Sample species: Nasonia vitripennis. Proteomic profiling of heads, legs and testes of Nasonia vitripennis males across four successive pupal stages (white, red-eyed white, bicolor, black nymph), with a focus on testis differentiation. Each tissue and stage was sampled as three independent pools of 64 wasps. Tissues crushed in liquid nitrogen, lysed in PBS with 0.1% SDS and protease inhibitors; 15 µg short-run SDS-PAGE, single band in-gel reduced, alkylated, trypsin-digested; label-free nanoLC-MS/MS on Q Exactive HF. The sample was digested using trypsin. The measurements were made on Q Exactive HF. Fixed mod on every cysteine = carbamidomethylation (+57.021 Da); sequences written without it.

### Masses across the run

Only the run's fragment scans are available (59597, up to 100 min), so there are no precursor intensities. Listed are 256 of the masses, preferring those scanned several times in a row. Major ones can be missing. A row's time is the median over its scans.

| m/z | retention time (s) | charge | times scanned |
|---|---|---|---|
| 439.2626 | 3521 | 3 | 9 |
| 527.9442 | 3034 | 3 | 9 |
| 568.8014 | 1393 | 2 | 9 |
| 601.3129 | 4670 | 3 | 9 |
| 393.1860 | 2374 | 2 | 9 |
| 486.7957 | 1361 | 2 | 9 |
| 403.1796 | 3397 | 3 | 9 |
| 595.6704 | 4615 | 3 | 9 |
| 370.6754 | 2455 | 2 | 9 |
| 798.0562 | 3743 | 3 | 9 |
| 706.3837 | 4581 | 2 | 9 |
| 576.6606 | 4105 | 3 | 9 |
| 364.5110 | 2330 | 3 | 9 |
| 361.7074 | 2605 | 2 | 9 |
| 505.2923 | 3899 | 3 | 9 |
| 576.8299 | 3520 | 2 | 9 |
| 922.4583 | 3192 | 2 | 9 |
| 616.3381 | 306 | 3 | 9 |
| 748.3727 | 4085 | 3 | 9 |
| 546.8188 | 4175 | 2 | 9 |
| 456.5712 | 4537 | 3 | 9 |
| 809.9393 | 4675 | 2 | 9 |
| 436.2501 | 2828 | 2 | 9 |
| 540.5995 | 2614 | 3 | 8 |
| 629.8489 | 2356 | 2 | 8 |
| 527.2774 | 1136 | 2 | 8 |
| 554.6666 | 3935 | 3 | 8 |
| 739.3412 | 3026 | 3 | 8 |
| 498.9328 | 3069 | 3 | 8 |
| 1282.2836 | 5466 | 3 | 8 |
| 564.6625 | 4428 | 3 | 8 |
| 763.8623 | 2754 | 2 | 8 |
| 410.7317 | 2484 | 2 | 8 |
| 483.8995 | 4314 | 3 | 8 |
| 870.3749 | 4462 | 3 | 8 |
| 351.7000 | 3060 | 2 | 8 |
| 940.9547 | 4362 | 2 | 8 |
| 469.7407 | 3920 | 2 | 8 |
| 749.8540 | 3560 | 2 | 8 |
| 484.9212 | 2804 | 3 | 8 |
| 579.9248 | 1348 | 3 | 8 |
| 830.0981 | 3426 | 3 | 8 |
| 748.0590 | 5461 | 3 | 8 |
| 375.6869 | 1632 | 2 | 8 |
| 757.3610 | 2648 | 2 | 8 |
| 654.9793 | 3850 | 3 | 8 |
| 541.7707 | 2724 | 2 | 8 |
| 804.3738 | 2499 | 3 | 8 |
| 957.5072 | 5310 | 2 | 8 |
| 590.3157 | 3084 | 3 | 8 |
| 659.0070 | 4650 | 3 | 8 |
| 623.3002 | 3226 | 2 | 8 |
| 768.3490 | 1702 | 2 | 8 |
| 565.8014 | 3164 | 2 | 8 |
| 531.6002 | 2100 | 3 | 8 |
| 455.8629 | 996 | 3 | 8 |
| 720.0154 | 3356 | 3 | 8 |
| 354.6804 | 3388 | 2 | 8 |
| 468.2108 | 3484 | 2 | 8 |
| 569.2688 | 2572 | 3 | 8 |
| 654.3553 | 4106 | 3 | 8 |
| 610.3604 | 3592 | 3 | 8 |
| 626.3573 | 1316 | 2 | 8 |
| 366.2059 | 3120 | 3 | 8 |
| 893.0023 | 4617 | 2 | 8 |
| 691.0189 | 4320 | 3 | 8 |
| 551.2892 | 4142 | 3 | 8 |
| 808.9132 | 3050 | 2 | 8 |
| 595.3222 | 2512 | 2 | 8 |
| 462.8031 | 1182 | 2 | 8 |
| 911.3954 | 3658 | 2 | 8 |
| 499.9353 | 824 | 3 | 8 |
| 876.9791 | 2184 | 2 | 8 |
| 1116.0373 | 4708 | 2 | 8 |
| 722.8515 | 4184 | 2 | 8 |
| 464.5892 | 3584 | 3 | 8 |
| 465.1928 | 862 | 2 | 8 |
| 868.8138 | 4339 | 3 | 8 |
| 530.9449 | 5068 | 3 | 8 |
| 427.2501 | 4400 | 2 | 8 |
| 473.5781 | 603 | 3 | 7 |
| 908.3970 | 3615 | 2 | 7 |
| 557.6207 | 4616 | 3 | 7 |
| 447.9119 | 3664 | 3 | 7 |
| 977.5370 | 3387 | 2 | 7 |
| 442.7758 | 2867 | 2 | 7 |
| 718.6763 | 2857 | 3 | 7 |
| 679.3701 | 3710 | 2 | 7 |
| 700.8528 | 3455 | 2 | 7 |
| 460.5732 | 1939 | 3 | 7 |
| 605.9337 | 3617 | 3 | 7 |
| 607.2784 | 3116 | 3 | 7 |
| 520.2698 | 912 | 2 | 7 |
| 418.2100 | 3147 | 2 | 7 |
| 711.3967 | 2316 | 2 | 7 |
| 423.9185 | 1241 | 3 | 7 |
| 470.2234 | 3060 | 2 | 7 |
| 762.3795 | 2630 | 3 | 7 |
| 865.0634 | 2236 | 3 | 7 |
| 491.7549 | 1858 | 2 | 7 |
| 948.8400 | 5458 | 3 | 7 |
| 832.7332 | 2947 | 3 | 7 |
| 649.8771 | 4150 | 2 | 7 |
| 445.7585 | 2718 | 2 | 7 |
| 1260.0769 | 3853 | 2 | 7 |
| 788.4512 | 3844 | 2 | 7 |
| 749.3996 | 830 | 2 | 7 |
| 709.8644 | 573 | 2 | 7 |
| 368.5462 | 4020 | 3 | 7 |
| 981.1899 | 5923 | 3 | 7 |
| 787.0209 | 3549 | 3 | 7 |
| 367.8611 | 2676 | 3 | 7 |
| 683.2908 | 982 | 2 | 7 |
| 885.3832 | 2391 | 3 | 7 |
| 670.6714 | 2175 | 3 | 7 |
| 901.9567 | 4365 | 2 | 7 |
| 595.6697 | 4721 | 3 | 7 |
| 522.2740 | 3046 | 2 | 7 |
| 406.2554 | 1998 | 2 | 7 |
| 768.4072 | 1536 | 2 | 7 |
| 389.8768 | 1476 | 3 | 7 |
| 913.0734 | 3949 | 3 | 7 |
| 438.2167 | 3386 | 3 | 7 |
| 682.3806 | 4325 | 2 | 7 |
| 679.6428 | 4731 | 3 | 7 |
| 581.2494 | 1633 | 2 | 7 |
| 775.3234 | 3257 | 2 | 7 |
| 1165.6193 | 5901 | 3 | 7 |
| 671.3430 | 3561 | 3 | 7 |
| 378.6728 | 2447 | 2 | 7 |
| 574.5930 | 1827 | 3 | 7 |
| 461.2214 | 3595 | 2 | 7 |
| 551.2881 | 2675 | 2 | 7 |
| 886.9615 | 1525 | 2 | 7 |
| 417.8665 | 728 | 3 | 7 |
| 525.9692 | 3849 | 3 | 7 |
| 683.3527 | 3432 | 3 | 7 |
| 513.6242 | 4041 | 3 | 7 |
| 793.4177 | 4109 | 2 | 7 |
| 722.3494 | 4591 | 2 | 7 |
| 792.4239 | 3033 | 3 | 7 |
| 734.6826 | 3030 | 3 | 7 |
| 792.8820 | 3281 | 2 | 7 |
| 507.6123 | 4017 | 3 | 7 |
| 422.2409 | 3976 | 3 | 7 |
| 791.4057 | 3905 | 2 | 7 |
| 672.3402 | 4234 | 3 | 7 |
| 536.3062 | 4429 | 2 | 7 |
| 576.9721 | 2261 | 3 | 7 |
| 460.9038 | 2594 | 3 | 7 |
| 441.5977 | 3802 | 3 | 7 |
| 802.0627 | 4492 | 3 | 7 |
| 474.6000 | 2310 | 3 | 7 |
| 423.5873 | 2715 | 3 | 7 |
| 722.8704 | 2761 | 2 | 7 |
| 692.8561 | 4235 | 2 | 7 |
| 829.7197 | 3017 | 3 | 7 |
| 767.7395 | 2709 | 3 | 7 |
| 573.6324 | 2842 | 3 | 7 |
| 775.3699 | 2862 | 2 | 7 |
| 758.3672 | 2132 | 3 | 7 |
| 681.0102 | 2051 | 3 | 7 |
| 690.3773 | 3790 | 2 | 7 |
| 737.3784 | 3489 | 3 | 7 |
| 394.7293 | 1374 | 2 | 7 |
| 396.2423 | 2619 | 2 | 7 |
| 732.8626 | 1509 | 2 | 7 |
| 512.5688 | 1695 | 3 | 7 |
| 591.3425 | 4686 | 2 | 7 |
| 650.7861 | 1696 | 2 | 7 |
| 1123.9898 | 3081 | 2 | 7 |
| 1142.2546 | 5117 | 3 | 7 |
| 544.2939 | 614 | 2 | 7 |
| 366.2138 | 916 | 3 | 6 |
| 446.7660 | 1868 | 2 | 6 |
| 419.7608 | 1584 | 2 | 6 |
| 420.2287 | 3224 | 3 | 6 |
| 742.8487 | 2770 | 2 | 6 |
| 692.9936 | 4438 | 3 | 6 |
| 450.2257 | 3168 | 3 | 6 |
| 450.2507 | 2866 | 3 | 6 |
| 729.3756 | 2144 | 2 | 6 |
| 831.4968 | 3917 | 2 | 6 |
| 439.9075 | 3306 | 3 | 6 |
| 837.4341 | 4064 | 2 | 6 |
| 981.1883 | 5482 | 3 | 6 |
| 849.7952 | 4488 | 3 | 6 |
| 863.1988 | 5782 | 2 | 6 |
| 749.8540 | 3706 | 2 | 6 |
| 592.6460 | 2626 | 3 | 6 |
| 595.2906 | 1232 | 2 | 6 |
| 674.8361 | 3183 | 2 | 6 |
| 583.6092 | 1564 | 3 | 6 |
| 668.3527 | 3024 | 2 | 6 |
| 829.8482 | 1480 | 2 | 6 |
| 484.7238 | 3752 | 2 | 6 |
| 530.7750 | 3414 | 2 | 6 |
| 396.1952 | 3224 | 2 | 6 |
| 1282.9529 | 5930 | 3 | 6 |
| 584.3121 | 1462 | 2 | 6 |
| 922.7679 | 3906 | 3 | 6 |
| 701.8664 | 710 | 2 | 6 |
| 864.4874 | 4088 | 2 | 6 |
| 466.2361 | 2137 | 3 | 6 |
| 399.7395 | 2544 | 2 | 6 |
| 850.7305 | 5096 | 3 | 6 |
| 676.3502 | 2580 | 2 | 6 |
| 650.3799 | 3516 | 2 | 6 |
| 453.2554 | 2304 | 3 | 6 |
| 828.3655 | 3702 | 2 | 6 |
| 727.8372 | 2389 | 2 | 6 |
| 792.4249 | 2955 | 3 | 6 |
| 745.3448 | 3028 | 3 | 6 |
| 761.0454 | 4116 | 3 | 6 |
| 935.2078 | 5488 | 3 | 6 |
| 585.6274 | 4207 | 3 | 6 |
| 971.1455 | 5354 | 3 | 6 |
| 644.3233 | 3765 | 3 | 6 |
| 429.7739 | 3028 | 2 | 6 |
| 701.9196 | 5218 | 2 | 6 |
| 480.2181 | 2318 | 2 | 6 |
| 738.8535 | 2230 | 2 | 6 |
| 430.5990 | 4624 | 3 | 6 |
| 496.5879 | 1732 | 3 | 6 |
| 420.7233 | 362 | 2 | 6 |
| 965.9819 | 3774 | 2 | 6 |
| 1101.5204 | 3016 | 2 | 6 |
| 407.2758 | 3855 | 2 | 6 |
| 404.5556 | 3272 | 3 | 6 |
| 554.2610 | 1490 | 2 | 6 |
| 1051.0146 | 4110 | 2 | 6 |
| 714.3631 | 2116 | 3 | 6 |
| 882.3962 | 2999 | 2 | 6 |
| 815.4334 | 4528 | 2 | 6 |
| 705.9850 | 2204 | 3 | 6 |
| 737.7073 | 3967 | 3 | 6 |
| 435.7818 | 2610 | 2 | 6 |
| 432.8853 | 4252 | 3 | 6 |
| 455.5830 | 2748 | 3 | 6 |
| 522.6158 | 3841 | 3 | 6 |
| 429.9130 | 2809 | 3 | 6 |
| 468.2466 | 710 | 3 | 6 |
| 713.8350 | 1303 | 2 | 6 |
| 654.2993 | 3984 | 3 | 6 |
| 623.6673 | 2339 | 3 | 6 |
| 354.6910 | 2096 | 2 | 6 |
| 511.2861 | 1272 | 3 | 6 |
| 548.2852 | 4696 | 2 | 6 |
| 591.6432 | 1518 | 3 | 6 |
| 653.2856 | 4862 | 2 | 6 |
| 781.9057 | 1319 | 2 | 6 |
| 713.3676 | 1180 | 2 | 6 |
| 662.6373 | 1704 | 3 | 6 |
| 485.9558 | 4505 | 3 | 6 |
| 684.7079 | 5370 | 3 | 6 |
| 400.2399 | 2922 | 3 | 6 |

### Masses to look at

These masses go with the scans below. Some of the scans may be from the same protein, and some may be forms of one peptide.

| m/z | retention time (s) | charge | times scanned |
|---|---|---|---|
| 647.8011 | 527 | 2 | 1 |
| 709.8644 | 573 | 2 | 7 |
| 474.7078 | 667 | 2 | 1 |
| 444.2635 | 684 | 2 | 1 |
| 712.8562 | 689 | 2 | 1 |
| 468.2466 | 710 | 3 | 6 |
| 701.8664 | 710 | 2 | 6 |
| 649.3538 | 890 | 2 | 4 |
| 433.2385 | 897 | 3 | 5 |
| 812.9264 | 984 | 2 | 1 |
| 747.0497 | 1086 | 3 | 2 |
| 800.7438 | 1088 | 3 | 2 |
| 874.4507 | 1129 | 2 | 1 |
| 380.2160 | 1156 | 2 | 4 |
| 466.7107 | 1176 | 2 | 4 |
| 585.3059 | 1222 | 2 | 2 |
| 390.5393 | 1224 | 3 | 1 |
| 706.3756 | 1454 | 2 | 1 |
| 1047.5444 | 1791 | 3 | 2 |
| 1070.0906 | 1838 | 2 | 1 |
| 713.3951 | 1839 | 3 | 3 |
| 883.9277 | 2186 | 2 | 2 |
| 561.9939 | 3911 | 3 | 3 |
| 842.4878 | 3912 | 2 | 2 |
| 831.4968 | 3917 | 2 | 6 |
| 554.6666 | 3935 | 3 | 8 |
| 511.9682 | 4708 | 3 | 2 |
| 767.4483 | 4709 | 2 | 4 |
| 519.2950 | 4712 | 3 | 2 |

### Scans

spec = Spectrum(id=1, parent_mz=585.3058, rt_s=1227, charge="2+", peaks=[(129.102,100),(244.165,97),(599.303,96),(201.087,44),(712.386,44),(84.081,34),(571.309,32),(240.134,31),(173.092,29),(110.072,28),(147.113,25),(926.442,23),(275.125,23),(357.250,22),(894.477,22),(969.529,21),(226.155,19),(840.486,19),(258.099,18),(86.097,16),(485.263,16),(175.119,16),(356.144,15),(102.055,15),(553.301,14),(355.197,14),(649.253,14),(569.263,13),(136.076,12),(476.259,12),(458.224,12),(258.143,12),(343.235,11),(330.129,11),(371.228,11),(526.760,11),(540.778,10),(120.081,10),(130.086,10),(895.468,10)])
Putative IDs:
* AEEKLPEEPK: high, 99%
From: Uncharacterized protein (A0A7M7IMA8)
Explained peaks:
- 84.081: imm(K-NH3)
- 86.097: imm(L/I)
- 102.055: imm(E)
- 129.102: y1-H2O
- 130.086: y1-NH3
- 147.113: y1
- 173.092: a2
- 201.087: b2
- 226.155: y2-H2O
- 240.134: internal EK-H2O
- 244.165: y2
- 258.143: internal EK
- 330.129: b3
- 355.197: y3-H2O
- 356.144: internal PEE
- 371.228: internal EKL
- 458.224: b4
- 476.259: y8-H2O++
- 485.263: y8++
- 540.778: y9-H2O++
- 553.301: b5-H2O
- 571.309: b5
- 599.303: y5
- 712.386: y6
- 840.486: y7
- 926.442: b8
- 969.529: y8

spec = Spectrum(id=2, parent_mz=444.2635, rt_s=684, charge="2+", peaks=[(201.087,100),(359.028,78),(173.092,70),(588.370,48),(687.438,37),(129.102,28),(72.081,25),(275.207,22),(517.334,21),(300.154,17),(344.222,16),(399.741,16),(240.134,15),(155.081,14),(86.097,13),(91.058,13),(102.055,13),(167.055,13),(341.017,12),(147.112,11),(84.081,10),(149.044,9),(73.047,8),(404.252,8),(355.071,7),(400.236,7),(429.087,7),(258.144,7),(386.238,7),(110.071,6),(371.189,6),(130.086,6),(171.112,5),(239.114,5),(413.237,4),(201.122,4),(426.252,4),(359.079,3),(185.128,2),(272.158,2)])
Putative IDs:
* AEVAIEKK: high, 99%
From: Uncharacterized protein (A0A7M7IMA8)
Explained peaks:
- 72.081: imm(V)
- 84.081: imm(K-NH3)
- 86.097: imm(L/I)
- 102.055: imm(E)
- 129.102: y1-H2O
- 130.086: y1-NH3
- 147.112: y1
- 171.112: internal VA
- 173.092: a2
- 185.128: internal AI
- 201.087: b2
- 240.134: internal EK-H2O
- 258.144: internal EK
- 272.158: a3
- 275.207: y2
- 300.154: b3
- 344.222: y6++
- 371.189: b4
- 386.238: y3-H2O
- 399.741: y7-H2O++
- 404.252: y3
- 413.237: internal EVAI
- 517.334: y4
- 588.370: y5
- 687.438: y6

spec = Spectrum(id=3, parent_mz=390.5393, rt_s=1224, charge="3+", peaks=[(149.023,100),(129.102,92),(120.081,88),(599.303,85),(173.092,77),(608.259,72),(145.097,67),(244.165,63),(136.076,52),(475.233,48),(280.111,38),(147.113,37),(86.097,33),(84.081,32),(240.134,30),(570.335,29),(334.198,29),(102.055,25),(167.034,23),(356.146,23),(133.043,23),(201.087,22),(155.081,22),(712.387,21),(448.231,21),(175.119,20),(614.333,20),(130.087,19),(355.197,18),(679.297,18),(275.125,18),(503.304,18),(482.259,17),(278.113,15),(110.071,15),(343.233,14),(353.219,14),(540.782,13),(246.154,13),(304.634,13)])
Same neutral mass as scan 1, in a different charge state and at about the same time. The peaks in common include that scan's b2, y1, y2, y5 and y6.
Putative IDs:
* AEEKLPEEPK: high, 99%
From: Uncharacterized protein (A0A7M7IMA8)
Explained peaks:
- 84.081: imm(K-NH3)
- 86.097: imm(L/I)
- 102.055: imm(E)
- 129.102: y1-H2O
- 130.087: y1-NH3
- 147.113: y1
- 173.092: a2
- 201.087: b2
- 244.165: y2
- 355.197: y3-H2O
- 356.146: internal PEE
- 540.782: y9-H2O++
- 599.303: y5
- 712.387: y6

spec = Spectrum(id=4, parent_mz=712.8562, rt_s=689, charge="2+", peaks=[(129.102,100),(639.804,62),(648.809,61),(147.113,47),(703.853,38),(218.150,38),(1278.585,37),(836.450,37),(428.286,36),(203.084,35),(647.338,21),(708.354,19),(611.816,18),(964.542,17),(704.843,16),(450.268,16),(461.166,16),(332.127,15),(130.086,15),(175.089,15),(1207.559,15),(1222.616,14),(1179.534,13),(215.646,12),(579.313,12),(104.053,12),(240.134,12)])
Putative IDs:
* MAEEKKEEPLAK plus a sodium ion in place of a proton (+21.982 Da), site not determined: fairly high, 90%
From: Uncharacterized protein (A0A7M7IMA8)
Explained peaks:
- 104.053: imm(M)
- 129.102: y1-H2O
- 130.086: y1-NH3
- 147.113: y1
- 175.089: a2
- 203.084: b2
- 218.150: y2
- 332.127: b3
- 428.286: y4
- 461.166: b4
- 579.313: y5
- 611.816: y10++
- 639.804: b11++
- 647.338: y11++
- 703.853: prec-H2O++
- 708.354: y6
- 836.450: y7
- 964.542: y8
- 1207.559: b10
- 1222.616: y10

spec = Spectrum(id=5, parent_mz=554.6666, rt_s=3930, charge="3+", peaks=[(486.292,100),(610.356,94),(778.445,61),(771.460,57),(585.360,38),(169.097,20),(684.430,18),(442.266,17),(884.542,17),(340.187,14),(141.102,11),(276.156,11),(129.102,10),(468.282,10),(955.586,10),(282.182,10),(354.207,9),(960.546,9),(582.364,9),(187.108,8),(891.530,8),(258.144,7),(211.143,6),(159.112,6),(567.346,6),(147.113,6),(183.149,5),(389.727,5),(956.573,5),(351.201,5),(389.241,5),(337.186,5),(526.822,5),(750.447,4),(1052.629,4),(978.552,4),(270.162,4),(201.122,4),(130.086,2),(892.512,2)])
Putative IDs:
* KAELPAPALSVVPLEK: high, 99%
From: Uncharacterized protein (A0A7M7IMA8)
Explained peaks:
- 129.102: y1-H2O
- 130.086: y1-NH3
- 141.102: internal PA-CO
- 147.113: y1
- 159.112: internal SV-CO
- 169.097: internal PA
- 183.149: internal LP-CO
- 187.108: internal SV
- 201.122: internal LS
- 211.143: internal LP
- 258.144: y2-H2O
- 270.162: b5++
- 276.156: y2
- 282.182: internal LPA
- 337.186: internal PAPA
- 340.187: internal ELP
- 354.207: b7++
- 389.241: y3
- 389.727: b8++
- 442.266: b4
- 468.282: y4-H2O
- 486.292: y4
- 526.822: y10++
- 567.346: y5-H2O
- 582.364: a6
- 585.360: y5
- 610.356: b6
- 684.430: y6
- 750.447: a8
- 771.460: y7
- 778.445: b8
- 884.542: y8
- 891.530: b9
- 955.586: y9
- 960.546: b10-H2O
- 1052.629: y10

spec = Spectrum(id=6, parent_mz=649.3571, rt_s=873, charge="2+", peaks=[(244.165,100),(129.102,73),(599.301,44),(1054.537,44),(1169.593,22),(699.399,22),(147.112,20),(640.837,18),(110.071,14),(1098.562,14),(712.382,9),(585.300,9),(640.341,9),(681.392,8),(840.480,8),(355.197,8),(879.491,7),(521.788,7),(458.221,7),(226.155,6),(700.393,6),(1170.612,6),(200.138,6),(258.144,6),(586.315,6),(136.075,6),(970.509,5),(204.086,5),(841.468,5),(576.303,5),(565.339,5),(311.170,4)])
Against scan 1, this peptide measures about 128.10 Da heavier. The peaks in common include scan 1's y1, y2, y5, y6 and y7. Moved by the same mass: that scan's b3 to 458.221 (b4 here), b4 to 586.315 (b5 here), b5 to 699.399 (b6 here), b8 to 1054.537 (b9 here).
Putative IDs:
* KAEEKLPEEPK: fairly high, 90%
From: Uncharacterized protein (A0A7M7IMA8)
Explained peaks:
- 129.102: y1-H2O
- 147.112: y1
- 200.138: b2
- 226.155: y2-H2O
- 244.165: y2
- 258.144: internal EK
- 311.170: b3-H2O
- 355.197: y3-H2O
- 458.221: b4
- 576.303: b10++
- 585.300: y10++
- 586.315: b5
- 599.301: y5
- 640.341: prec-H2O++
- 640.837: prec-NH3++
- 681.392: b6-H2O
- 699.399: b6
- 712.382: y6
- 840.480: y7
- 1054.537: b9
- 1098.562: y9
- 1169.593: y10

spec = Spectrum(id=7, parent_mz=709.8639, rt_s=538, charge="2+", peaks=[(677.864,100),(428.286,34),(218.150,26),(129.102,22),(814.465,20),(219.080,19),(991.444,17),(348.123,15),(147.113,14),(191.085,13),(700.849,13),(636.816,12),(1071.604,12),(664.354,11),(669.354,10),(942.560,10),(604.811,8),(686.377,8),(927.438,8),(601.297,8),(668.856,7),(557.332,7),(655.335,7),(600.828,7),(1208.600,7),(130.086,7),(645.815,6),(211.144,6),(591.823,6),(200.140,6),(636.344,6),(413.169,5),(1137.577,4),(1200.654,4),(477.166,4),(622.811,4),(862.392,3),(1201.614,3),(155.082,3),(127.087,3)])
Against scan 4, the neutral mass is about 5.98 Da lighter. Shared peaks include that scan's y1, y2 and y4. Shifted by that mass, divided by the ion's charge: that scan's b11++ to 636.816.
Putative IDs:
* M(+15.99)AEEKKEEPLAK: high, 99%
From: Uncharacterized protein (A0A7M7IMA8)
Explained peaks:
- 129.102: y1-H2O
- 130.086: y1-NH3
- 147.113: y1
- 155.082: b2-CH4SO
- 191.085: a2
- 200.140: y2-H2O
- 211.144: internal PL
- 218.150: y2
- 219.080: b2
- 348.123: b3
- 413.169: b4-CH4SO
- 428.286: y4
- 477.166: b4
- 557.332: y5
- 591.823: y10-H2O++
- 600.828: y10++
- 601.297: b10++
- 636.344: y11++
- 636.816: b11++
- 669.354: y6-NH3
- 677.864: prec-CH4SO++
- 686.377: y6
- 700.849: prec-H2O++
- 814.465: y7
- 862.392: b7
- 927.438: b8-CH4SO
- 942.560: y8
- 991.444: b8
- 1071.604: y9
- 1137.577: b10-CH4SO
- 1200.654: y10

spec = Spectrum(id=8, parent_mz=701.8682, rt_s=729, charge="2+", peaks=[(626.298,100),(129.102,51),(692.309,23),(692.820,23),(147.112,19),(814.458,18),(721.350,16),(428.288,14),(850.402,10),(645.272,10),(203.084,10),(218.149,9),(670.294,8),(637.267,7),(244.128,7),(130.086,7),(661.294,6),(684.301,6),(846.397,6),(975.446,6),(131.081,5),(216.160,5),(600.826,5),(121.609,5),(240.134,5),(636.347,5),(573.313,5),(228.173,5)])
Compared with scan 7, this peptide measures about 15.99 Da lighter. Recurring here: scan 7's y1, y2, y4, y7, y10++ and y11++. Moved by the same mass: that scan's b2 to 203.084, b7 to 846.397, b8 to 975.446.
Putative IDs:
* MAEEKKEEPLAK: high, 99%
From: Uncharacterized protein (A0A7M7IMA8)
Explained peaks:
- 129.102: y1-H2O
- 130.086: y1-NH3
- 147.112: y1
- 203.084: b2
- 218.149: y2
- 428.288: y4
- 600.826: y10++
- 636.347: y11++
- 814.458: y7
- 846.397: b7
- 975.446: b8

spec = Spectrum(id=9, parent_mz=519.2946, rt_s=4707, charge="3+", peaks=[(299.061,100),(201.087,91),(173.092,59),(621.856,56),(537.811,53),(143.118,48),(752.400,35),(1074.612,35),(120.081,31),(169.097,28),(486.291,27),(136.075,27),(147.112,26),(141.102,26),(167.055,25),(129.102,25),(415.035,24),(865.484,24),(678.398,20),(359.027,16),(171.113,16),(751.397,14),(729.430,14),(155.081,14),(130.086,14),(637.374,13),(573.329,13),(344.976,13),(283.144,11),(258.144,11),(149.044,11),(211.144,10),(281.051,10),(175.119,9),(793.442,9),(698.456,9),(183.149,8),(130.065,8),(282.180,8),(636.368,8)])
Putative IDs:
* AELPAPALSVVPLEK plus a sodium ion in place of a proton (+21.982 Da), site not determined: low, 40%
From: Uncharacterized protein (A0A7M7IMA8), if the peptide is right
Explained peaks:
- 129.102: y1-H2O
- 130.086: y1-NH3
- 147.112: y1
- 173.092: a2
- 201.087: b2
- 282.180: internal LPA
- 537.811: y10++
- 573.329: y11++
- 621.856: y12++
- 678.398: y13++
- 793.442: y7
- 1074.612: y10

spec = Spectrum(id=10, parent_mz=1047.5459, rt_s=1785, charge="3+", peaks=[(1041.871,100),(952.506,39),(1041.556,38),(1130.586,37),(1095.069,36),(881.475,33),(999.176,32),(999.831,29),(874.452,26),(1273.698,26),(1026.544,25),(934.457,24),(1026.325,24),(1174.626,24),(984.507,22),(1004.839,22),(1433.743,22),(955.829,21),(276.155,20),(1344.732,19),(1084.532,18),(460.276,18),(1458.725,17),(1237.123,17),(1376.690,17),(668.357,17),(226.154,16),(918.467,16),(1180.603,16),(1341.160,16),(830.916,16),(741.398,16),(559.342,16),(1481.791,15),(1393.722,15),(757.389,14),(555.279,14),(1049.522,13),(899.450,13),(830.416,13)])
Putative IDs:
* KPEEALNVAPSEKHEHAVEASKAEVAIEK: high, 99%
From: Uncharacterized protein (A0A7M7IMA8)
Explained peaks:
- 226.154: b2
- 276.155: y2
- 460.276: y4
- 555.279: b5
- 559.342: y5
- 668.357: b6
- 741.398: y14++
- 757.389: b14-NH3++
- 830.416: b15++
- 830.916: b15++ iso1
- 874.452: y16++
- 881.475: b8
- 934.457: b17++
- 952.506: b9
- 1004.839: y28+++
- 1041.556: prec-H2O+++
- 1041.871: prec-NH3+++
- 1095.069: y20++
- 1130.586: y21++
- 1174.626: y11
- 1237.123: y23++
- 1273.698: y12
- 1341.160: b25++
- 1344.732: y13
- 1376.690: b26++
- 1393.722: b13
- 1481.791: y14

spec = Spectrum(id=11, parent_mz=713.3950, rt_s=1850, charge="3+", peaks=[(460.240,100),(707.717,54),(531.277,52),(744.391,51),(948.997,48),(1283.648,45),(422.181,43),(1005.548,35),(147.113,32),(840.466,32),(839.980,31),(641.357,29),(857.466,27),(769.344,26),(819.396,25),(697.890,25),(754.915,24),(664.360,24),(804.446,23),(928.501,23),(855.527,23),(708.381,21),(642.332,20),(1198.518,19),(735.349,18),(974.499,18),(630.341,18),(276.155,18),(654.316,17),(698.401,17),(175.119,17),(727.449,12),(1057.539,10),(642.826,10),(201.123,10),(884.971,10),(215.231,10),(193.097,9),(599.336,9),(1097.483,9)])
Putative IDs:
* KLEEVKKPEEALNVAPSEK: high, 99%
From: Uncharacterized protein (A0A7M7IMA8)
Explained peaks:
- 147.113: y1
- 276.155: y2
- 460.240: y4
- 531.277: y5
- 599.336: b5
- 630.341: y6
- 641.357: b11++
- 642.332: y12++
- 697.890: b12++
- 707.717: prec-NH3+++
- 727.449: b6
- 744.391: y7
- 754.915: b13++
- 804.446: b14++
- 839.980: b15++
- 855.527: b7
- 857.466: y8
- 928.501: y9
- 948.997: y17++
- 1005.548: y18++
- 1057.539: y10
- 1283.648: y12

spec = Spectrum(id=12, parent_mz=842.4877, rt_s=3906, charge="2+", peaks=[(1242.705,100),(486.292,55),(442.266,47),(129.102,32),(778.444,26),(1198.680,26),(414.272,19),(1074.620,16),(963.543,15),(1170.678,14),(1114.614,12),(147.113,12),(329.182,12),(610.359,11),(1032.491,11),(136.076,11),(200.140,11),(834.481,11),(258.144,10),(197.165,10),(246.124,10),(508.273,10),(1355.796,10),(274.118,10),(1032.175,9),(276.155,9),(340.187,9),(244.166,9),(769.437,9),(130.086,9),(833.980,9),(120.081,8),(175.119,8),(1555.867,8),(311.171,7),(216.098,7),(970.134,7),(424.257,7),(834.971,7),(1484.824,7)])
Putative IDs: unidentified

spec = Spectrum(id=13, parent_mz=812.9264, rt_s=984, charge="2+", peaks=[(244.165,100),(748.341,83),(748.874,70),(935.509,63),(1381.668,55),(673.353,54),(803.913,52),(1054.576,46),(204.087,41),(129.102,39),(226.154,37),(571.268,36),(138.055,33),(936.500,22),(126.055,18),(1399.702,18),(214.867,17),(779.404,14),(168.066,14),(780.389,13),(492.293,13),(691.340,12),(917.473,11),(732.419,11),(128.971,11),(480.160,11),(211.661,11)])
Putative IDs:
* KPESEPVKVEEEPK: fairly high, 90%
From: Uncharacterized protein (A0A7M7IMA8)
Explained peaks:
- 129.102: y1-H2O
- 226.154: b2
- 244.165: y2
- 571.268: b5
- 691.340: b12++
- 748.874: y13++
- 803.913: prec-H2O++
- 1054.576: y9
- 1381.668: b12
- 1399.702: y12

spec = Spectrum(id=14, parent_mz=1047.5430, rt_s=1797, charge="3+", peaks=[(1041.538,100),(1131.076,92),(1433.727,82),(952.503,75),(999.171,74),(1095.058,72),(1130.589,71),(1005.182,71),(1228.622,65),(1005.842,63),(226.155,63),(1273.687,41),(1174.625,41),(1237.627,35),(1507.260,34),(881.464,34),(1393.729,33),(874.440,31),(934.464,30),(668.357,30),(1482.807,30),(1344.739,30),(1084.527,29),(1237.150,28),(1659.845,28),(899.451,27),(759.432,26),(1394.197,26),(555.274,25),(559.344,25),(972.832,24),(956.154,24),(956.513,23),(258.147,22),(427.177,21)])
The same precursor as scan 10 and at about the same time. The peaks in common include that scan's y5, y11, y12, y13, y16++, y20++, y21++ and y23++.
Putative IDs:
* KPEEALNVAPSEKHEHAVEASKAEVAIEK: fairly high, 90%
From: Uncharacterized protein (A0A7M7IMA8)
Explained peaks:
- 226.155: b2
- 258.147: y2-H2O
- 427.177: internal PEEA
- 555.274: b5
- 559.344: y5
- 668.357: b6
- 759.432: y7
- 874.440: y16++
- 881.464: b8
- 934.464: b17++
- 952.503: b9
- 1041.538: prec-H2O+++
- 1095.058: y20++
- 1130.589: y21++
- 1174.625: y11
- 1228.622: y23-NH3++
- 1237.150: y23++
- 1273.687: y12
- 1344.739: y13
- 1393.729: b13
- 1659.845: b15

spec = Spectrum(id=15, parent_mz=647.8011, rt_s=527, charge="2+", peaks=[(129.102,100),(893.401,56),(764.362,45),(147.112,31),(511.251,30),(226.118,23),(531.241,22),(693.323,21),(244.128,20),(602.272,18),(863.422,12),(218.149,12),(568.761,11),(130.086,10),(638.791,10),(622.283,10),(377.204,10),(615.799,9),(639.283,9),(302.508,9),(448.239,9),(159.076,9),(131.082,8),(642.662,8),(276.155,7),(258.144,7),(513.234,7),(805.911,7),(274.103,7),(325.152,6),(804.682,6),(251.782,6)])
Putative IDs:
* SADKEAAM(+15.99)PTEK picked at isotope +1: high, 98%
From: Uncharacterized protein (A0A7M7IMA8)
Explained peaks:
- 129.102: y1-H2O
- 130.086: y1-NH3
- 131.082: a2
- 147.112: y1
- 159.076: b2
- 258.144: y2-H2O
- 274.103: b3
- 276.155: y2
- 377.204: y3
- 513.234: b5-H2O
- 531.241: b5
- 602.272: b6
- 638.791: prec-NH3++

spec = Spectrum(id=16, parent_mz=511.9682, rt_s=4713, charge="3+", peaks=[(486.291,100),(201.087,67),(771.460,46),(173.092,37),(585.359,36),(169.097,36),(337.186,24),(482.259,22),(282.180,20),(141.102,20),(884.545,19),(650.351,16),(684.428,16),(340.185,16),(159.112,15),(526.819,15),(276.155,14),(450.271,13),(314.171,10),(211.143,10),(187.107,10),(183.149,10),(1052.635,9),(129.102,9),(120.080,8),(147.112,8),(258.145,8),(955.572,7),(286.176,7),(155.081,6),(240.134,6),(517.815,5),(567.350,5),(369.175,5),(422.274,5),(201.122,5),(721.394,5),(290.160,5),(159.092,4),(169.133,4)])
Against scan 5, this peptide measures about 128.10 Da lighter. Shared peaks include that scan's y4, y5, y6, y7, y8, y9, y10 and y10++. Shifted by that mass: scan 5's b4 to 314.171 (b3 here), b6 to 482.259 (b5 here), b8 to 650.351 (b7 here).
Putative IDs:
* AELPAPALSVVPLEK: high, 99%
From: Uncharacterized protein (A0A7M7IMA8)
Explained peaks:
- 129.102: y1-H2O
- 141.102: internal PA-CO
- 147.112: y1
- 159.112: internal SV-CO
- 169.097: internal PA
- 173.092: a2
- 183.149: internal LP-CO
- 187.107: internal SV
- 201.087: b2
- 201.122: internal LS
- 211.143: internal LP
- 240.134: internal APA
- 258.145: y2-H2O
- 276.155: y2
- 282.180: internal LPA
- 286.176: a3
- 314.171: b3
- 337.186: internal PAPA
- 340.185: internal ELP
- 450.271: internal PAPAL
- 482.259: b5
- 486.291: y4
- 517.815: y10-H2O++
- 526.819: y10++
- 567.350: y5-H2O
- 585.359: y5
- 650.351: b7
- 684.428: y6
- 771.460: y7
- 884.545: y8
- 955.572: y9
- 1052.635: y10

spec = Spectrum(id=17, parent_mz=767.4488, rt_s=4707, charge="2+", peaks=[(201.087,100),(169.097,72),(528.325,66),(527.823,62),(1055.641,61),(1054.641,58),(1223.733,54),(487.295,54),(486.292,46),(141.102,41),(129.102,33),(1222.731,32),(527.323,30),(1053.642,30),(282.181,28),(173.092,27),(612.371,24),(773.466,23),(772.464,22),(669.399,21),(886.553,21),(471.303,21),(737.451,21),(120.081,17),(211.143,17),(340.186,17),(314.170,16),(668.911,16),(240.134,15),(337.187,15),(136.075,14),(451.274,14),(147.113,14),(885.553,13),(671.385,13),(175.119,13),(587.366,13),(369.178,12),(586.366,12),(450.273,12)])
Same neutral mass as scan 16, in a different charge state and at about the same time. The peaks in common include that scan's b2, b3, y1 and y4.
Putative IDs:
* AELPAPALSVVPLEK: fairly high, 90%
From: Uncharacterized protein (A0A7M7IMA8)
Explained peaks:
- 129.102: y1-H2O
- 147.113: y1
- 173.092: a2
- 201.087: b2
- 314.170: b3
- 486.292: y4

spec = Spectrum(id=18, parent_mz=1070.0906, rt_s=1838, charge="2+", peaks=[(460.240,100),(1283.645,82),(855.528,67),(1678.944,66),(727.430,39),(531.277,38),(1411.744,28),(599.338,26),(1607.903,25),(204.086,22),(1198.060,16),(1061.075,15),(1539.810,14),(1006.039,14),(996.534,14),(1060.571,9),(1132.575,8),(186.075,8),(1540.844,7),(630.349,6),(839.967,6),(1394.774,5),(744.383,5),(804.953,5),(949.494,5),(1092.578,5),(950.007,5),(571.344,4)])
Putative IDs:
* KLEEVKKPEEALNVAPSEK picked at isotope +1: fairly high, 90%
From: Uncharacterized protein (A0A7M7IMA8)
Explained peaks:
- 460.240: y4
- 531.277: y5
- 571.344: a5
- 599.338: b5
- 630.349: y6
- 727.430: b6
- 744.383: y7
- 839.967: b15++
- 855.528: b7
- 996.534: b18++
- 1060.571: prec-H2O++
- 1061.075: prec-NH3++
- 1283.645: y12
- 1394.774: b12
- 1411.744: y13
- 1539.810: y14
- 1607.903: b14
- 1678.944: b15

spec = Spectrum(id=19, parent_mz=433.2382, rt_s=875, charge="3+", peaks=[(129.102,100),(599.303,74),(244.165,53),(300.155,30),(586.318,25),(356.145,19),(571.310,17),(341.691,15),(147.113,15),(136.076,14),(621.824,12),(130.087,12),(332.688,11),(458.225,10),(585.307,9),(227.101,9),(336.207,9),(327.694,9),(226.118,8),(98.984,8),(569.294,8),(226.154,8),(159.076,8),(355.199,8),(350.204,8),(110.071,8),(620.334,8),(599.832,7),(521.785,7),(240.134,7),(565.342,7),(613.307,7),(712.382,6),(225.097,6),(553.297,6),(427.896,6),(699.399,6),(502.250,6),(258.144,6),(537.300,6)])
Same neutral mass as scan 6, in a different charge state and at about the same time. The peaks in common include that scan's b4, b5, b6, y1, y2, y5, y6 and y10++.
Putative IDs:
* KAEEKLPEEPK: high, 98%
From: Uncharacterized protein (A0A7M7IMA8)
Explained peaks:
- 129.102: y1-H2O
- 130.087: y1-NH3
- 147.113: y1
- 226.154: y2-H2O
- 227.101: internal PE
- 240.134: internal EK-H2O
- 244.165: y2
- 258.144: internal EK
- 300.155: y5++
- 341.691: b6-NH3++
- 350.204: b6++
- 355.199: y3-H2O
- 356.145: internal PEE
- 458.225: b4
- 502.250: y4
- 569.294: b5-NH3
- 585.307: y10++
- 586.318: b5
- 599.303: y5
- 699.399: b6
- 712.382: y6

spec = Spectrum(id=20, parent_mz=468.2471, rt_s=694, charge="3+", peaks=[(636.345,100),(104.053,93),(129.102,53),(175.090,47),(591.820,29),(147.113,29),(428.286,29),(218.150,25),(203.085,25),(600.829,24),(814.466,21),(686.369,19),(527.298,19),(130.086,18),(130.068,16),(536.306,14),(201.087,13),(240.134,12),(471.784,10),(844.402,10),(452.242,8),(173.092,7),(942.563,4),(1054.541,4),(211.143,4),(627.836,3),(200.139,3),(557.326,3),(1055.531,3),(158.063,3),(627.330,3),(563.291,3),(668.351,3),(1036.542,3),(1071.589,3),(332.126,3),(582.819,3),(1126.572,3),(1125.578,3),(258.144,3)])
Same neutral mass as scan 8, at another charge. The peaks in common include that scan's b2, y1, y2, y4, y7, y10++ and y11++.
Putative IDs:
* MAEEKKEEPLAK: high, 99%
From: Uncharacterized protein (A0A7M7IMA8)
Explained peaks:
- 104.053: imm(M)
- 129.102: y1-H2O
- 130.086: y1-NH3
- 147.113: y1
- 173.092: internal AE-CO
- 175.090: a2
- 200.139: y2-H2O
- 201.087: internal AE
- 203.085: b2
- 211.143: internal PL
- 218.150: y2
- 240.134: internal EK-H2O
- 258.144: internal EK
- 332.126: b3
- 428.286: y4
- 471.784: y8++
- 527.298: y9-H2O++
- 536.306: y9++
- 557.326: y5
- 591.820: y10-H2O++
- 600.829: y10++
- 627.836: y11-NH3++
- 636.345: y11++
- 686.369: y6
- 814.466: y7
- 942.563: y8

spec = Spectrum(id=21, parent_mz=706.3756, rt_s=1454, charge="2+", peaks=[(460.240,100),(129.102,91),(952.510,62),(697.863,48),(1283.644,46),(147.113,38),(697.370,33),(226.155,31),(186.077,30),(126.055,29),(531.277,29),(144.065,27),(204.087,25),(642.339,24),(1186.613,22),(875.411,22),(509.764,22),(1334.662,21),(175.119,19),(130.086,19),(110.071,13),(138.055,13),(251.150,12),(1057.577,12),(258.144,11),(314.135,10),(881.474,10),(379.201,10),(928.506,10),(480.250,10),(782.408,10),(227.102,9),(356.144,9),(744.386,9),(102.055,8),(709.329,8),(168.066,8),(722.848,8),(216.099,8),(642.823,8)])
Compared with scan 11, the neutral mass is about 726.43 Da lighter. The peaks in common include scan 11's y1, y4, y5, y7, y9 and y12.
Putative IDs:
* KPEEALNVAPSEK: high, 99%
From: Uncharacterized protein (A0A7M7IMA8)
Explained peaks:
- 102.055: imm(E)
- 129.102: y1-H2O
- 130.086: y1-NH3
- 147.113: y1
- 226.155: b2
- 227.102: internal PE
- 258.144: y2-H2O
- 314.135: internal PSE
- 356.144: internal PEE
- 460.240: y4
- 531.277: y5
- 697.370: prec-H2O++
- 697.863: prec-NH3++
- 744.386: y7
- 782.408: b7
- 881.474: b8
- 928.506: y9
- 952.510: b9
- 1186.613: y11
- 1283.644: y12

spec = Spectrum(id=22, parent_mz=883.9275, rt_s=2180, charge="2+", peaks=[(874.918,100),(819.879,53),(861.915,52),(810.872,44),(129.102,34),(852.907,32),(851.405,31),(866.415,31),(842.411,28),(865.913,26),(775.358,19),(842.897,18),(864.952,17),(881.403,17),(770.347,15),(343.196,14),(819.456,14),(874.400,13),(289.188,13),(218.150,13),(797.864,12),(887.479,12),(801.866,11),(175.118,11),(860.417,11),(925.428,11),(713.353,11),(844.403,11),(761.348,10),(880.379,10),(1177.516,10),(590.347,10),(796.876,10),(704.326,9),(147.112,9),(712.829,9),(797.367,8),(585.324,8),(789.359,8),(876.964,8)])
Putative IDs:
* KVDEIQEPAESTLAAK with a calcium ion in place of two protons (+37.947 Da); the site is not settled: fairly high, 90%
From: Uncharacterized protein (A0A7M7IMA8)
Explained peaks:
- 129.102: y1-H2O
- 147.112: y1
- 218.150: y2
- 289.188: y3
- 343.196: b3
- 585.324: b5
- 590.347: y6
- 704.326: y13-NH3++
- 712.829: y13++
- 761.348: y14-H2O++
- 770.347: y14++
- 775.358: b14++
- 801.866: b15-H2O++
- 810.872: b15++
- 819.879: y15++
- 874.918: prec-H2O++
- 880.379: b7
- 887.479: y9
- 1177.516: b10

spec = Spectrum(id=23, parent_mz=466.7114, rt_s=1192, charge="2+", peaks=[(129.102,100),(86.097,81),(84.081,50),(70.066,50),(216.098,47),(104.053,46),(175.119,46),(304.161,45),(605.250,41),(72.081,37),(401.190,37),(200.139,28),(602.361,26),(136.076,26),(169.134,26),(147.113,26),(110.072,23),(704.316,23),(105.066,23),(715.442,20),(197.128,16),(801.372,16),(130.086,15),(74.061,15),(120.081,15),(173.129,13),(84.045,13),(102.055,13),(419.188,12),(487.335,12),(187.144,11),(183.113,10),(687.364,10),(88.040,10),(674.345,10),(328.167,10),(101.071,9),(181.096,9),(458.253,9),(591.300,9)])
Putative IDs:
* MPVADDER: high, 99%
From: Uncharacterized protein (A0A7M7IMA8)
Explained peaks:
- 70.066: imm(P)
- 72.081: imm(V)
- 84.045: imm(E-H2O)
- 88.040: imm(D)
- 102.055: imm(E)
- 104.053: imm(M)
- 175.119: y1
- 304.161: y2
- 328.167: b3
- 401.190: y7++
- 419.188: y3
- 605.250: y5
- 704.316: y6
- 801.372: y7

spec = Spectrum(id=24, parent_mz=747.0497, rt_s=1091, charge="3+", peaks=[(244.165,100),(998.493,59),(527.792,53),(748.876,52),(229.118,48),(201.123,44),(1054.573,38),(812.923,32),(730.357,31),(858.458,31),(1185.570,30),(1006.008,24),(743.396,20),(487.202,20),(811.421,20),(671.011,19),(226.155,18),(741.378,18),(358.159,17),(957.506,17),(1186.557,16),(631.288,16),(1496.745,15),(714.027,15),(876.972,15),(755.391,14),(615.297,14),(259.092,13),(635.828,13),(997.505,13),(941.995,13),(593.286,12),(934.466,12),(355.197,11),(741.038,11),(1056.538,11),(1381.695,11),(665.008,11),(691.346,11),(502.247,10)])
Relative to scan 13, this peptide measures about 614.29 Da heavier. Shared peaks include scan 13's y2, y9 and y13++. Shifted by that mass, divided by the ion's charge: scan 13's b5 to 1185.570 (b10 here), b12++ to 998.493 (b17++ here).
Putative IDs:
* VEEEKKPESEPVKVEEEPK: high, 99%
From: Uncharacterized protein (A0A7M7IMA8)
Explained peaks:
- 201.123: a2
- 226.155: y2-H2O
- 229.118: b2
- 244.165: y2
- 259.092: internal EE
- 355.197: y3-H2O
- 358.159: b3
- 487.202: b4
- 502.247: y4
- 527.792: y9++
- 593.286: b10++
- 615.297: b5
- 631.288: y5
- 635.828: y11++
- 671.011: y17+++
- 691.346: b12++
- 714.027: y18+++
- 730.357: y6
- 741.038: prec-H2O+++
- 741.378: prec-NH3+++
- 743.396: b6
- 748.876: y13++
- 755.391: b13++
- 812.923: y14++
- 858.458: y7
- 876.972: y15++
- 997.505: y17-NH3++
- 998.493: b17++
- 1006.008: y17++
- 1054.573: y9
- 1185.570: b10
- 1381.695: b12
- 1496.745: y13

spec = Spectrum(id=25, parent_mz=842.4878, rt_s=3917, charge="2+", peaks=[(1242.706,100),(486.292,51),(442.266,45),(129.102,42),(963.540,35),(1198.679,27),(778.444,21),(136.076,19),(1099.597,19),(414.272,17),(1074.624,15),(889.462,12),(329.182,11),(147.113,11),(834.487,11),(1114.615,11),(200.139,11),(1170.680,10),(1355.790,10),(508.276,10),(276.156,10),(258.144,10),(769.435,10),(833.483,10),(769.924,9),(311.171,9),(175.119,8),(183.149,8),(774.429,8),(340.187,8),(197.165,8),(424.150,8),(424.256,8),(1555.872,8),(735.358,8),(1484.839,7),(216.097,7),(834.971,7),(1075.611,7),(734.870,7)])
Putative IDs: not identified

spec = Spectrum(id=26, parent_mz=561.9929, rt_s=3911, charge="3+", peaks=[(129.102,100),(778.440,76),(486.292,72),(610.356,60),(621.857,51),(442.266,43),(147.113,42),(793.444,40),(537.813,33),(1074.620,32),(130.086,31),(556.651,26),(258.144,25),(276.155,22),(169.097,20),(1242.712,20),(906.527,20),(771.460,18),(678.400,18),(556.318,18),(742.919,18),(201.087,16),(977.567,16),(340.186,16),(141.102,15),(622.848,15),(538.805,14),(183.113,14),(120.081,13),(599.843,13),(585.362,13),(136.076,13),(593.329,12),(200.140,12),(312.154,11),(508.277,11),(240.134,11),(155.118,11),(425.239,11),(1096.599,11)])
Putative IDs: no confident match

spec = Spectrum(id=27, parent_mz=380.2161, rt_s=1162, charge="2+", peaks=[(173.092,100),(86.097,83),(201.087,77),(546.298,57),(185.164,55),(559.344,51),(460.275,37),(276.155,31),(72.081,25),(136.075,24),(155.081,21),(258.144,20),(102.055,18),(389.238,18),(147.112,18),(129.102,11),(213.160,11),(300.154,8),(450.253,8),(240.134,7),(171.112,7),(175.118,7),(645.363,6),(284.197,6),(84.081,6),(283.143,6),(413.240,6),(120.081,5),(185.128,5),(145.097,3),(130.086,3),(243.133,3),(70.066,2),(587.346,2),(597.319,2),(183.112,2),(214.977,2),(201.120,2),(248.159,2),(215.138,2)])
Relative to scan 2, the neutral mass is about 128.09 Da lighter. The peaks in common include scan 2's b2, b3 and y1. Moved by the same mass: scan 2's y3 to 276.155 (y2 here), y4 to 389.238 (y3 here), y5 to 460.275 (y4 here), y6 to 559.344 (y5 here).
Putative IDs:
* AEVAIEK: high, 99%
From: Uncharacterized protein (A0A7M7IMA8)
Explained peaks:
- 72.081: imm(V)
- 84.081: imm(K-NH3)
- 86.097: imm(L/I)
- 102.055: imm(E)
- 129.102: y1-H2O
- 130.086: y1-NH3
- 147.112: y1
- 171.112: internal VA
- 173.092: a2
- 185.128: internal AI
- 201.087: b2
- 215.138: internal IE-CO
- 243.133: internal IE
- 258.144: y2-H2O
- 276.155: y2
- 284.197: internal VAI
- 300.154: b3
- 389.238: y3
- 413.240: internal EVAI
- 460.275: y4
- 559.344: y5

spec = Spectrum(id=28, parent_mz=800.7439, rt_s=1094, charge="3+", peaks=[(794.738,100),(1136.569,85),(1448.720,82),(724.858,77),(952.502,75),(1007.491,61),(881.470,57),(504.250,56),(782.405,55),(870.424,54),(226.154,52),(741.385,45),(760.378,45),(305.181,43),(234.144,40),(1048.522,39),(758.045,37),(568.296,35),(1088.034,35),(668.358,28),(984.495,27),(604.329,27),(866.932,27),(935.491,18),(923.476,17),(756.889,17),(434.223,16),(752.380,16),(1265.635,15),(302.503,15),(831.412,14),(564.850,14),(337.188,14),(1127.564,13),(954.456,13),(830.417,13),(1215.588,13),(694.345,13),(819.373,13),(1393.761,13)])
Relative to scan 14, this peptide measures about 740.40 Da lighter. Shared peaks include scan 14's b2, b6, b8 and b9. Moved by the same mass, divided by the ion's charge: that scan's y11 to 434.223 (y4 here), y13 to 604.329 (y6 here), y16++ to 504.250 (y9++ here), y20++ to 724.858 (y13++ here), y21++ to 760.378 (y14++ here).
Putative IDs:
* KPEEALNVAPSEKHEHAVEASK: high, 99%
From: Uncharacterized protein (A0A7M7IMA8)
Explained peaks:
- 226.154: b2
- 234.144: y2
- 305.181: y3
- 337.188: b3-H2O
- 434.223: y4
- 504.250: y9++
- 568.296: y10++
- 604.329: y6
- 668.358: b6
- 724.858: y13++
- 741.385: y7
- 756.889: b14-H2O++
- 758.045: y21+++
- 760.378: y14++
- 782.405: b7
- 794.738: prec-H2O+++
- 830.417: b15++
- 866.932: y16++
- 870.424: y8
- 881.470: b8
- 923.476: y17++
- 935.491: b9-NH3
- 952.502: b9
- 1007.491: y9
- 1048.522: b19++
- 1088.034: y20++
- 1127.564: b21++
- 1136.569: y21++
- 1265.635: b12
- 1448.720: y13

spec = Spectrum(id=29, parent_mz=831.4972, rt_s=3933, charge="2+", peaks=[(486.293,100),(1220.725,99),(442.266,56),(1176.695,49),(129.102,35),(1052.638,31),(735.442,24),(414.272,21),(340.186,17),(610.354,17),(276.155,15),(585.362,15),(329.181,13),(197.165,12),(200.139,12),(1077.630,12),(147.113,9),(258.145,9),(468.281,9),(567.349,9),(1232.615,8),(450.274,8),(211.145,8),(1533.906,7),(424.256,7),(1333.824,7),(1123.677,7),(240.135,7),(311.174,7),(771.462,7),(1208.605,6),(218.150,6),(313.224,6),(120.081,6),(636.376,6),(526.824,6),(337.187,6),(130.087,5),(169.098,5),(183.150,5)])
The same neutral mass as scan 5, in a different charge state and at about the same time. Recurring here: scan 5's b6, y1, y2, y4, y5, y7, y10 and y10++.
Putative IDs:
* KAELPAPALSVVPLEK: high, 99%
From: Uncharacterized protein (A0A7M7IMA8)
Explained peaks:
- 129.102: y1-H2O
- 130.087: y1-NH3
- 147.113: y1
- 169.098: internal PA
- 183.150: internal LP-CO
- 200.139: b2
- 211.145: internal LP
- 240.135: internal APA
- 258.145: y2-H2O
- 276.155: y2
- 311.174: b3-H2O
- 329.181: b3
- 337.187: internal PAPA
- 340.186: internal ELP
- 414.272: a4
- 424.256: b4-H2O
- 442.266: b4
- 450.274: internal PAPAL
- 468.281: y4-H2O
- 486.293: y4
- 526.824: y10++
- 567.349: y5-H2O
- 585.362: y5
- 610.354: b6
- 771.462: y7
- 1052.638: y10
- 1077.630: b11
- 1123.677: y11
- 1176.695: b12
- 1220.725: y12

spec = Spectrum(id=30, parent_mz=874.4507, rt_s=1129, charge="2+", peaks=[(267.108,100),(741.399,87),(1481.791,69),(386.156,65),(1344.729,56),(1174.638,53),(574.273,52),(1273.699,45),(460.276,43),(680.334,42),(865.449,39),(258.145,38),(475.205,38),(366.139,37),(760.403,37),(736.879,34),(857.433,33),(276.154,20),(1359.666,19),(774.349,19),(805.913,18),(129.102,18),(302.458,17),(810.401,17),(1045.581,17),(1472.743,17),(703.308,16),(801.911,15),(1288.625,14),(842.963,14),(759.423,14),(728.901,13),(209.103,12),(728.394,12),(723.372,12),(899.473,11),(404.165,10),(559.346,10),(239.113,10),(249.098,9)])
Relative to scan 27, this peptide measures about 988.47 Da heavier. Shared peaks include that scan's y2, y4 and y5. Moved by the same mass: scan 27's b3 to 1288.625 (b12 here).
Putative IDs:
* HEHAVEASKAEVAIEK: high, 99%
From: Uncharacterized protein (A0A7M7IMA8)
Explained peaks:
- 129.102: y1-H2O
- 209.103: internal HA
- 239.113: a2
- 249.098: b2-H2O
- 258.145: y2-H2O
- 267.108: b2
- 276.154: y2
- 386.156: b3-H2O
- 404.165: b3
- 460.276: y4
- 475.205: b4
- 559.346: y5
- 574.273: b5
- 680.334: b13++
- 703.308: b6
- 736.879: b14++
- 741.399: y14++
- 759.423: y7
- 774.349: b7
- 805.913: y15++
- 865.449: prec-H2O++
- 1045.581: y10
- 1174.638: y11
- 1273.699: y12
- 1288.625: b12
- 1344.729: y13
- 1359.666: b13
- 1472.743: b14
- 1481.791: y14

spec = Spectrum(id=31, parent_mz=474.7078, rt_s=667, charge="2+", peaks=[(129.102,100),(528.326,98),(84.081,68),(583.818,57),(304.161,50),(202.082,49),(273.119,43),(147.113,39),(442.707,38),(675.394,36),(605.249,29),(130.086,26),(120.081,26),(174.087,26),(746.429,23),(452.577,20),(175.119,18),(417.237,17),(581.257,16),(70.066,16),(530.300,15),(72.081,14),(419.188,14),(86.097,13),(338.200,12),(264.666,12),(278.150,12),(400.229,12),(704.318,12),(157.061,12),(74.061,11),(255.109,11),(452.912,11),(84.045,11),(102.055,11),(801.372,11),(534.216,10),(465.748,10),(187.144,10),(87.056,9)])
Compared with scan 23, this peptide measures about 15.99 Da heavier. The peaks in common include that scan's y1, y2, y3, y5, y6 and y7.
Putative IDs:
* M(+15.99)PVADDER: high, 99%
From: Uncharacterized protein (A0A7M7IMA8)
Explained peaks:
- 70.066: imm(P)
- 72.081: imm(V)
- 84.045: imm(E-H2O)
- 102.055: imm(E)
- 175.119: y1
- 304.161: y2
- 419.188: y3
- 442.707: prec-CH4SO++
- 534.216: y4
- 581.257: b6-CH4SO
- 605.249: y5
- 704.318: y6
- 801.372: y7

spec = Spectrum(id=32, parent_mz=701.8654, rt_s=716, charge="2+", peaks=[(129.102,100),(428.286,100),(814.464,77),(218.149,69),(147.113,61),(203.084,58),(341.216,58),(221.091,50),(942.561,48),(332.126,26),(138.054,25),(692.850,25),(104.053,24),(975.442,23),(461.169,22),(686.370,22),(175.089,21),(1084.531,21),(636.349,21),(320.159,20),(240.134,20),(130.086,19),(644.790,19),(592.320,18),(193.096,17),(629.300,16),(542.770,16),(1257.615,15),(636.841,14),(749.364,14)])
The same neutral mass as scan 20, in a different charge state and at about the same time. Shared peaks include that scan's b3, y1, y2, y4, y6, y7, y8 and y11++.
Putative IDs:
* MAEEKKEEPLAK: high, 99%
From: Uncharacterized protein (A0A7M7IMA8)
Explained peaks:
- 104.053: imm(M)
- 129.102: y1-H2O
- 130.086: y1-NH3
- 147.113: y1
- 175.089: a2
- 203.084: b2
- 218.149: y2
- 332.126: b3
- 428.286: y4
- 461.169: b4
- 636.349: y11++
- 686.370: y6
- 814.464: y7
- 942.561: y8
- 975.442: b8

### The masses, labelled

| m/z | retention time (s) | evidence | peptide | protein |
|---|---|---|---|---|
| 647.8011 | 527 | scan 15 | SADKEAAM(+15.99)PTEK picked at isotope +1 | Uncharacterized protein (A0A7M7IMA8) |
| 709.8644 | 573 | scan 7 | M(+15.99)AEEKKEEPLAK | Uncharacterized protein (A0A7M7IMA8) |
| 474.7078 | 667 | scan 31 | M(+15.99)PVADDER | Uncharacterized protein (A0A7M7IMA8) |
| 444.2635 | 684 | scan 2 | AEVAIEKK | Uncharacterized protein (A0A7M7IMA8) |
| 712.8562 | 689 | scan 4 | MAEEKKEEPLAK + a sodium ion in place of a proton (+21.982 Da) (site open) | Uncharacterized protein (A0A7M7IMA8) |
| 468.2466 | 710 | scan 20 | MAEEKKEEPLAK | Uncharacterized protein (A0A7M7IMA8) |
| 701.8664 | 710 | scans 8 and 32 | MAEEKKEEPLAK | Uncharacterized protein (A0A7M7IMA8) |
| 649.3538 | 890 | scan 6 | KAEEKLPEEPK | Uncharacterized protein (A0A7M7IMA8) |
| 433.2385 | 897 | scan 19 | KAEEKLPEEPK | Uncharacterized protein (A0A7M7IMA8) |
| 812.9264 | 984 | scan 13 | KPESEPVKVEEEPK | Uncharacterized protein (A0A7M7IMA8) |
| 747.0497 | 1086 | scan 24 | VEEEKKPESEPVKVEEEPK | Uncharacterized protein (A0A7M7IMA8) |
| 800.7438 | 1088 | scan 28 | KPEEALNVAPSEKHEHAVEASK | Uncharacterized protein (A0A7M7IMA8) |
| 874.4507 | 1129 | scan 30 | HEHAVEASKAEVAIEK | Uncharacterized protein (A0A7M7IMA8) |
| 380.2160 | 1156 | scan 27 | AEVAIEK | Uncharacterized protein (A0A7M7IMA8) |
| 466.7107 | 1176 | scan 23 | MPVADDER | Uncharacterized protein (A0A7M7IMA8) |
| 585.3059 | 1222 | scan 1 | AEEKLPEEPK | Uncharacterized protein (A0A7M7IMA8) |
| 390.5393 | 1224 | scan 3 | AEEKLPEEPK | Uncharacterized protein (A0A7M7IMA8) |
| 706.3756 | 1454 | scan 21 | KPEEALNVAPSEK | Uncharacterized protein (A0A7M7IMA8) |
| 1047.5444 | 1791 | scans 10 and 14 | KPEEALNVAPSEKHEHAVEASKAEVAIEK | Uncharacterized protein (A0A7M7IMA8) |
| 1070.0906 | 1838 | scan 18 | KLEEVKKPEEALNVAPSEK picked at isotope +1 | Uncharacterized protein (A0A7M7IMA8) |
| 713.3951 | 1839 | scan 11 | KLEEVKKPEEALNVAPSEK | Uncharacterized protein (A0A7M7IMA8) |
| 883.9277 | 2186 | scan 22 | KVDEIQEPAESTLAAK with a calcium ion in place of two protons (+37.947 Da); the site is not settled | Uncharacterized protein (A0A7M7IMA8) |
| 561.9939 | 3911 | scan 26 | unknown | - |
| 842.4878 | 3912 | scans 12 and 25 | unknown | - |
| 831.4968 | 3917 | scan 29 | KAELPAPALSVVPLEK | Uncharacterized protein (A0A7M7IMA8) |
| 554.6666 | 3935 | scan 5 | KAELPAPALSVVPLEK | Uncharacterized protein (A0A7M7IMA8) |
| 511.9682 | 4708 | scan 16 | AELPAPALSVVPLEK | Uncharacterized protein (A0A7M7IMA8) |
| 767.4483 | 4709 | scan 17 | AELPAPALSVVPLEK | Uncharacterized protein (A0A7M7IMA8) |
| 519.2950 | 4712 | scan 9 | AELPAPALSVVPLEK and a sodium ion in place of a proton (+21.982 Da), position not fixed by the fragments (only a guess) | Uncharacterized protein (A0A7M7IMA8), if the peptide is right |

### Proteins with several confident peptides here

- Scans 1, 2, 3, 4, 5, 6, 7, 8, 10, 11, 13, 14, 15, 16, 17, 18, 19, 20, 21, 22, 23, 24, 27, 28, 29, 30, 31 and 32: 17 peptides of Uncharacterized protein (A0A7M7IMA8). These scans cover residues 19-77 and 92-161 of its 524 residues. Scan 9 may belong here too.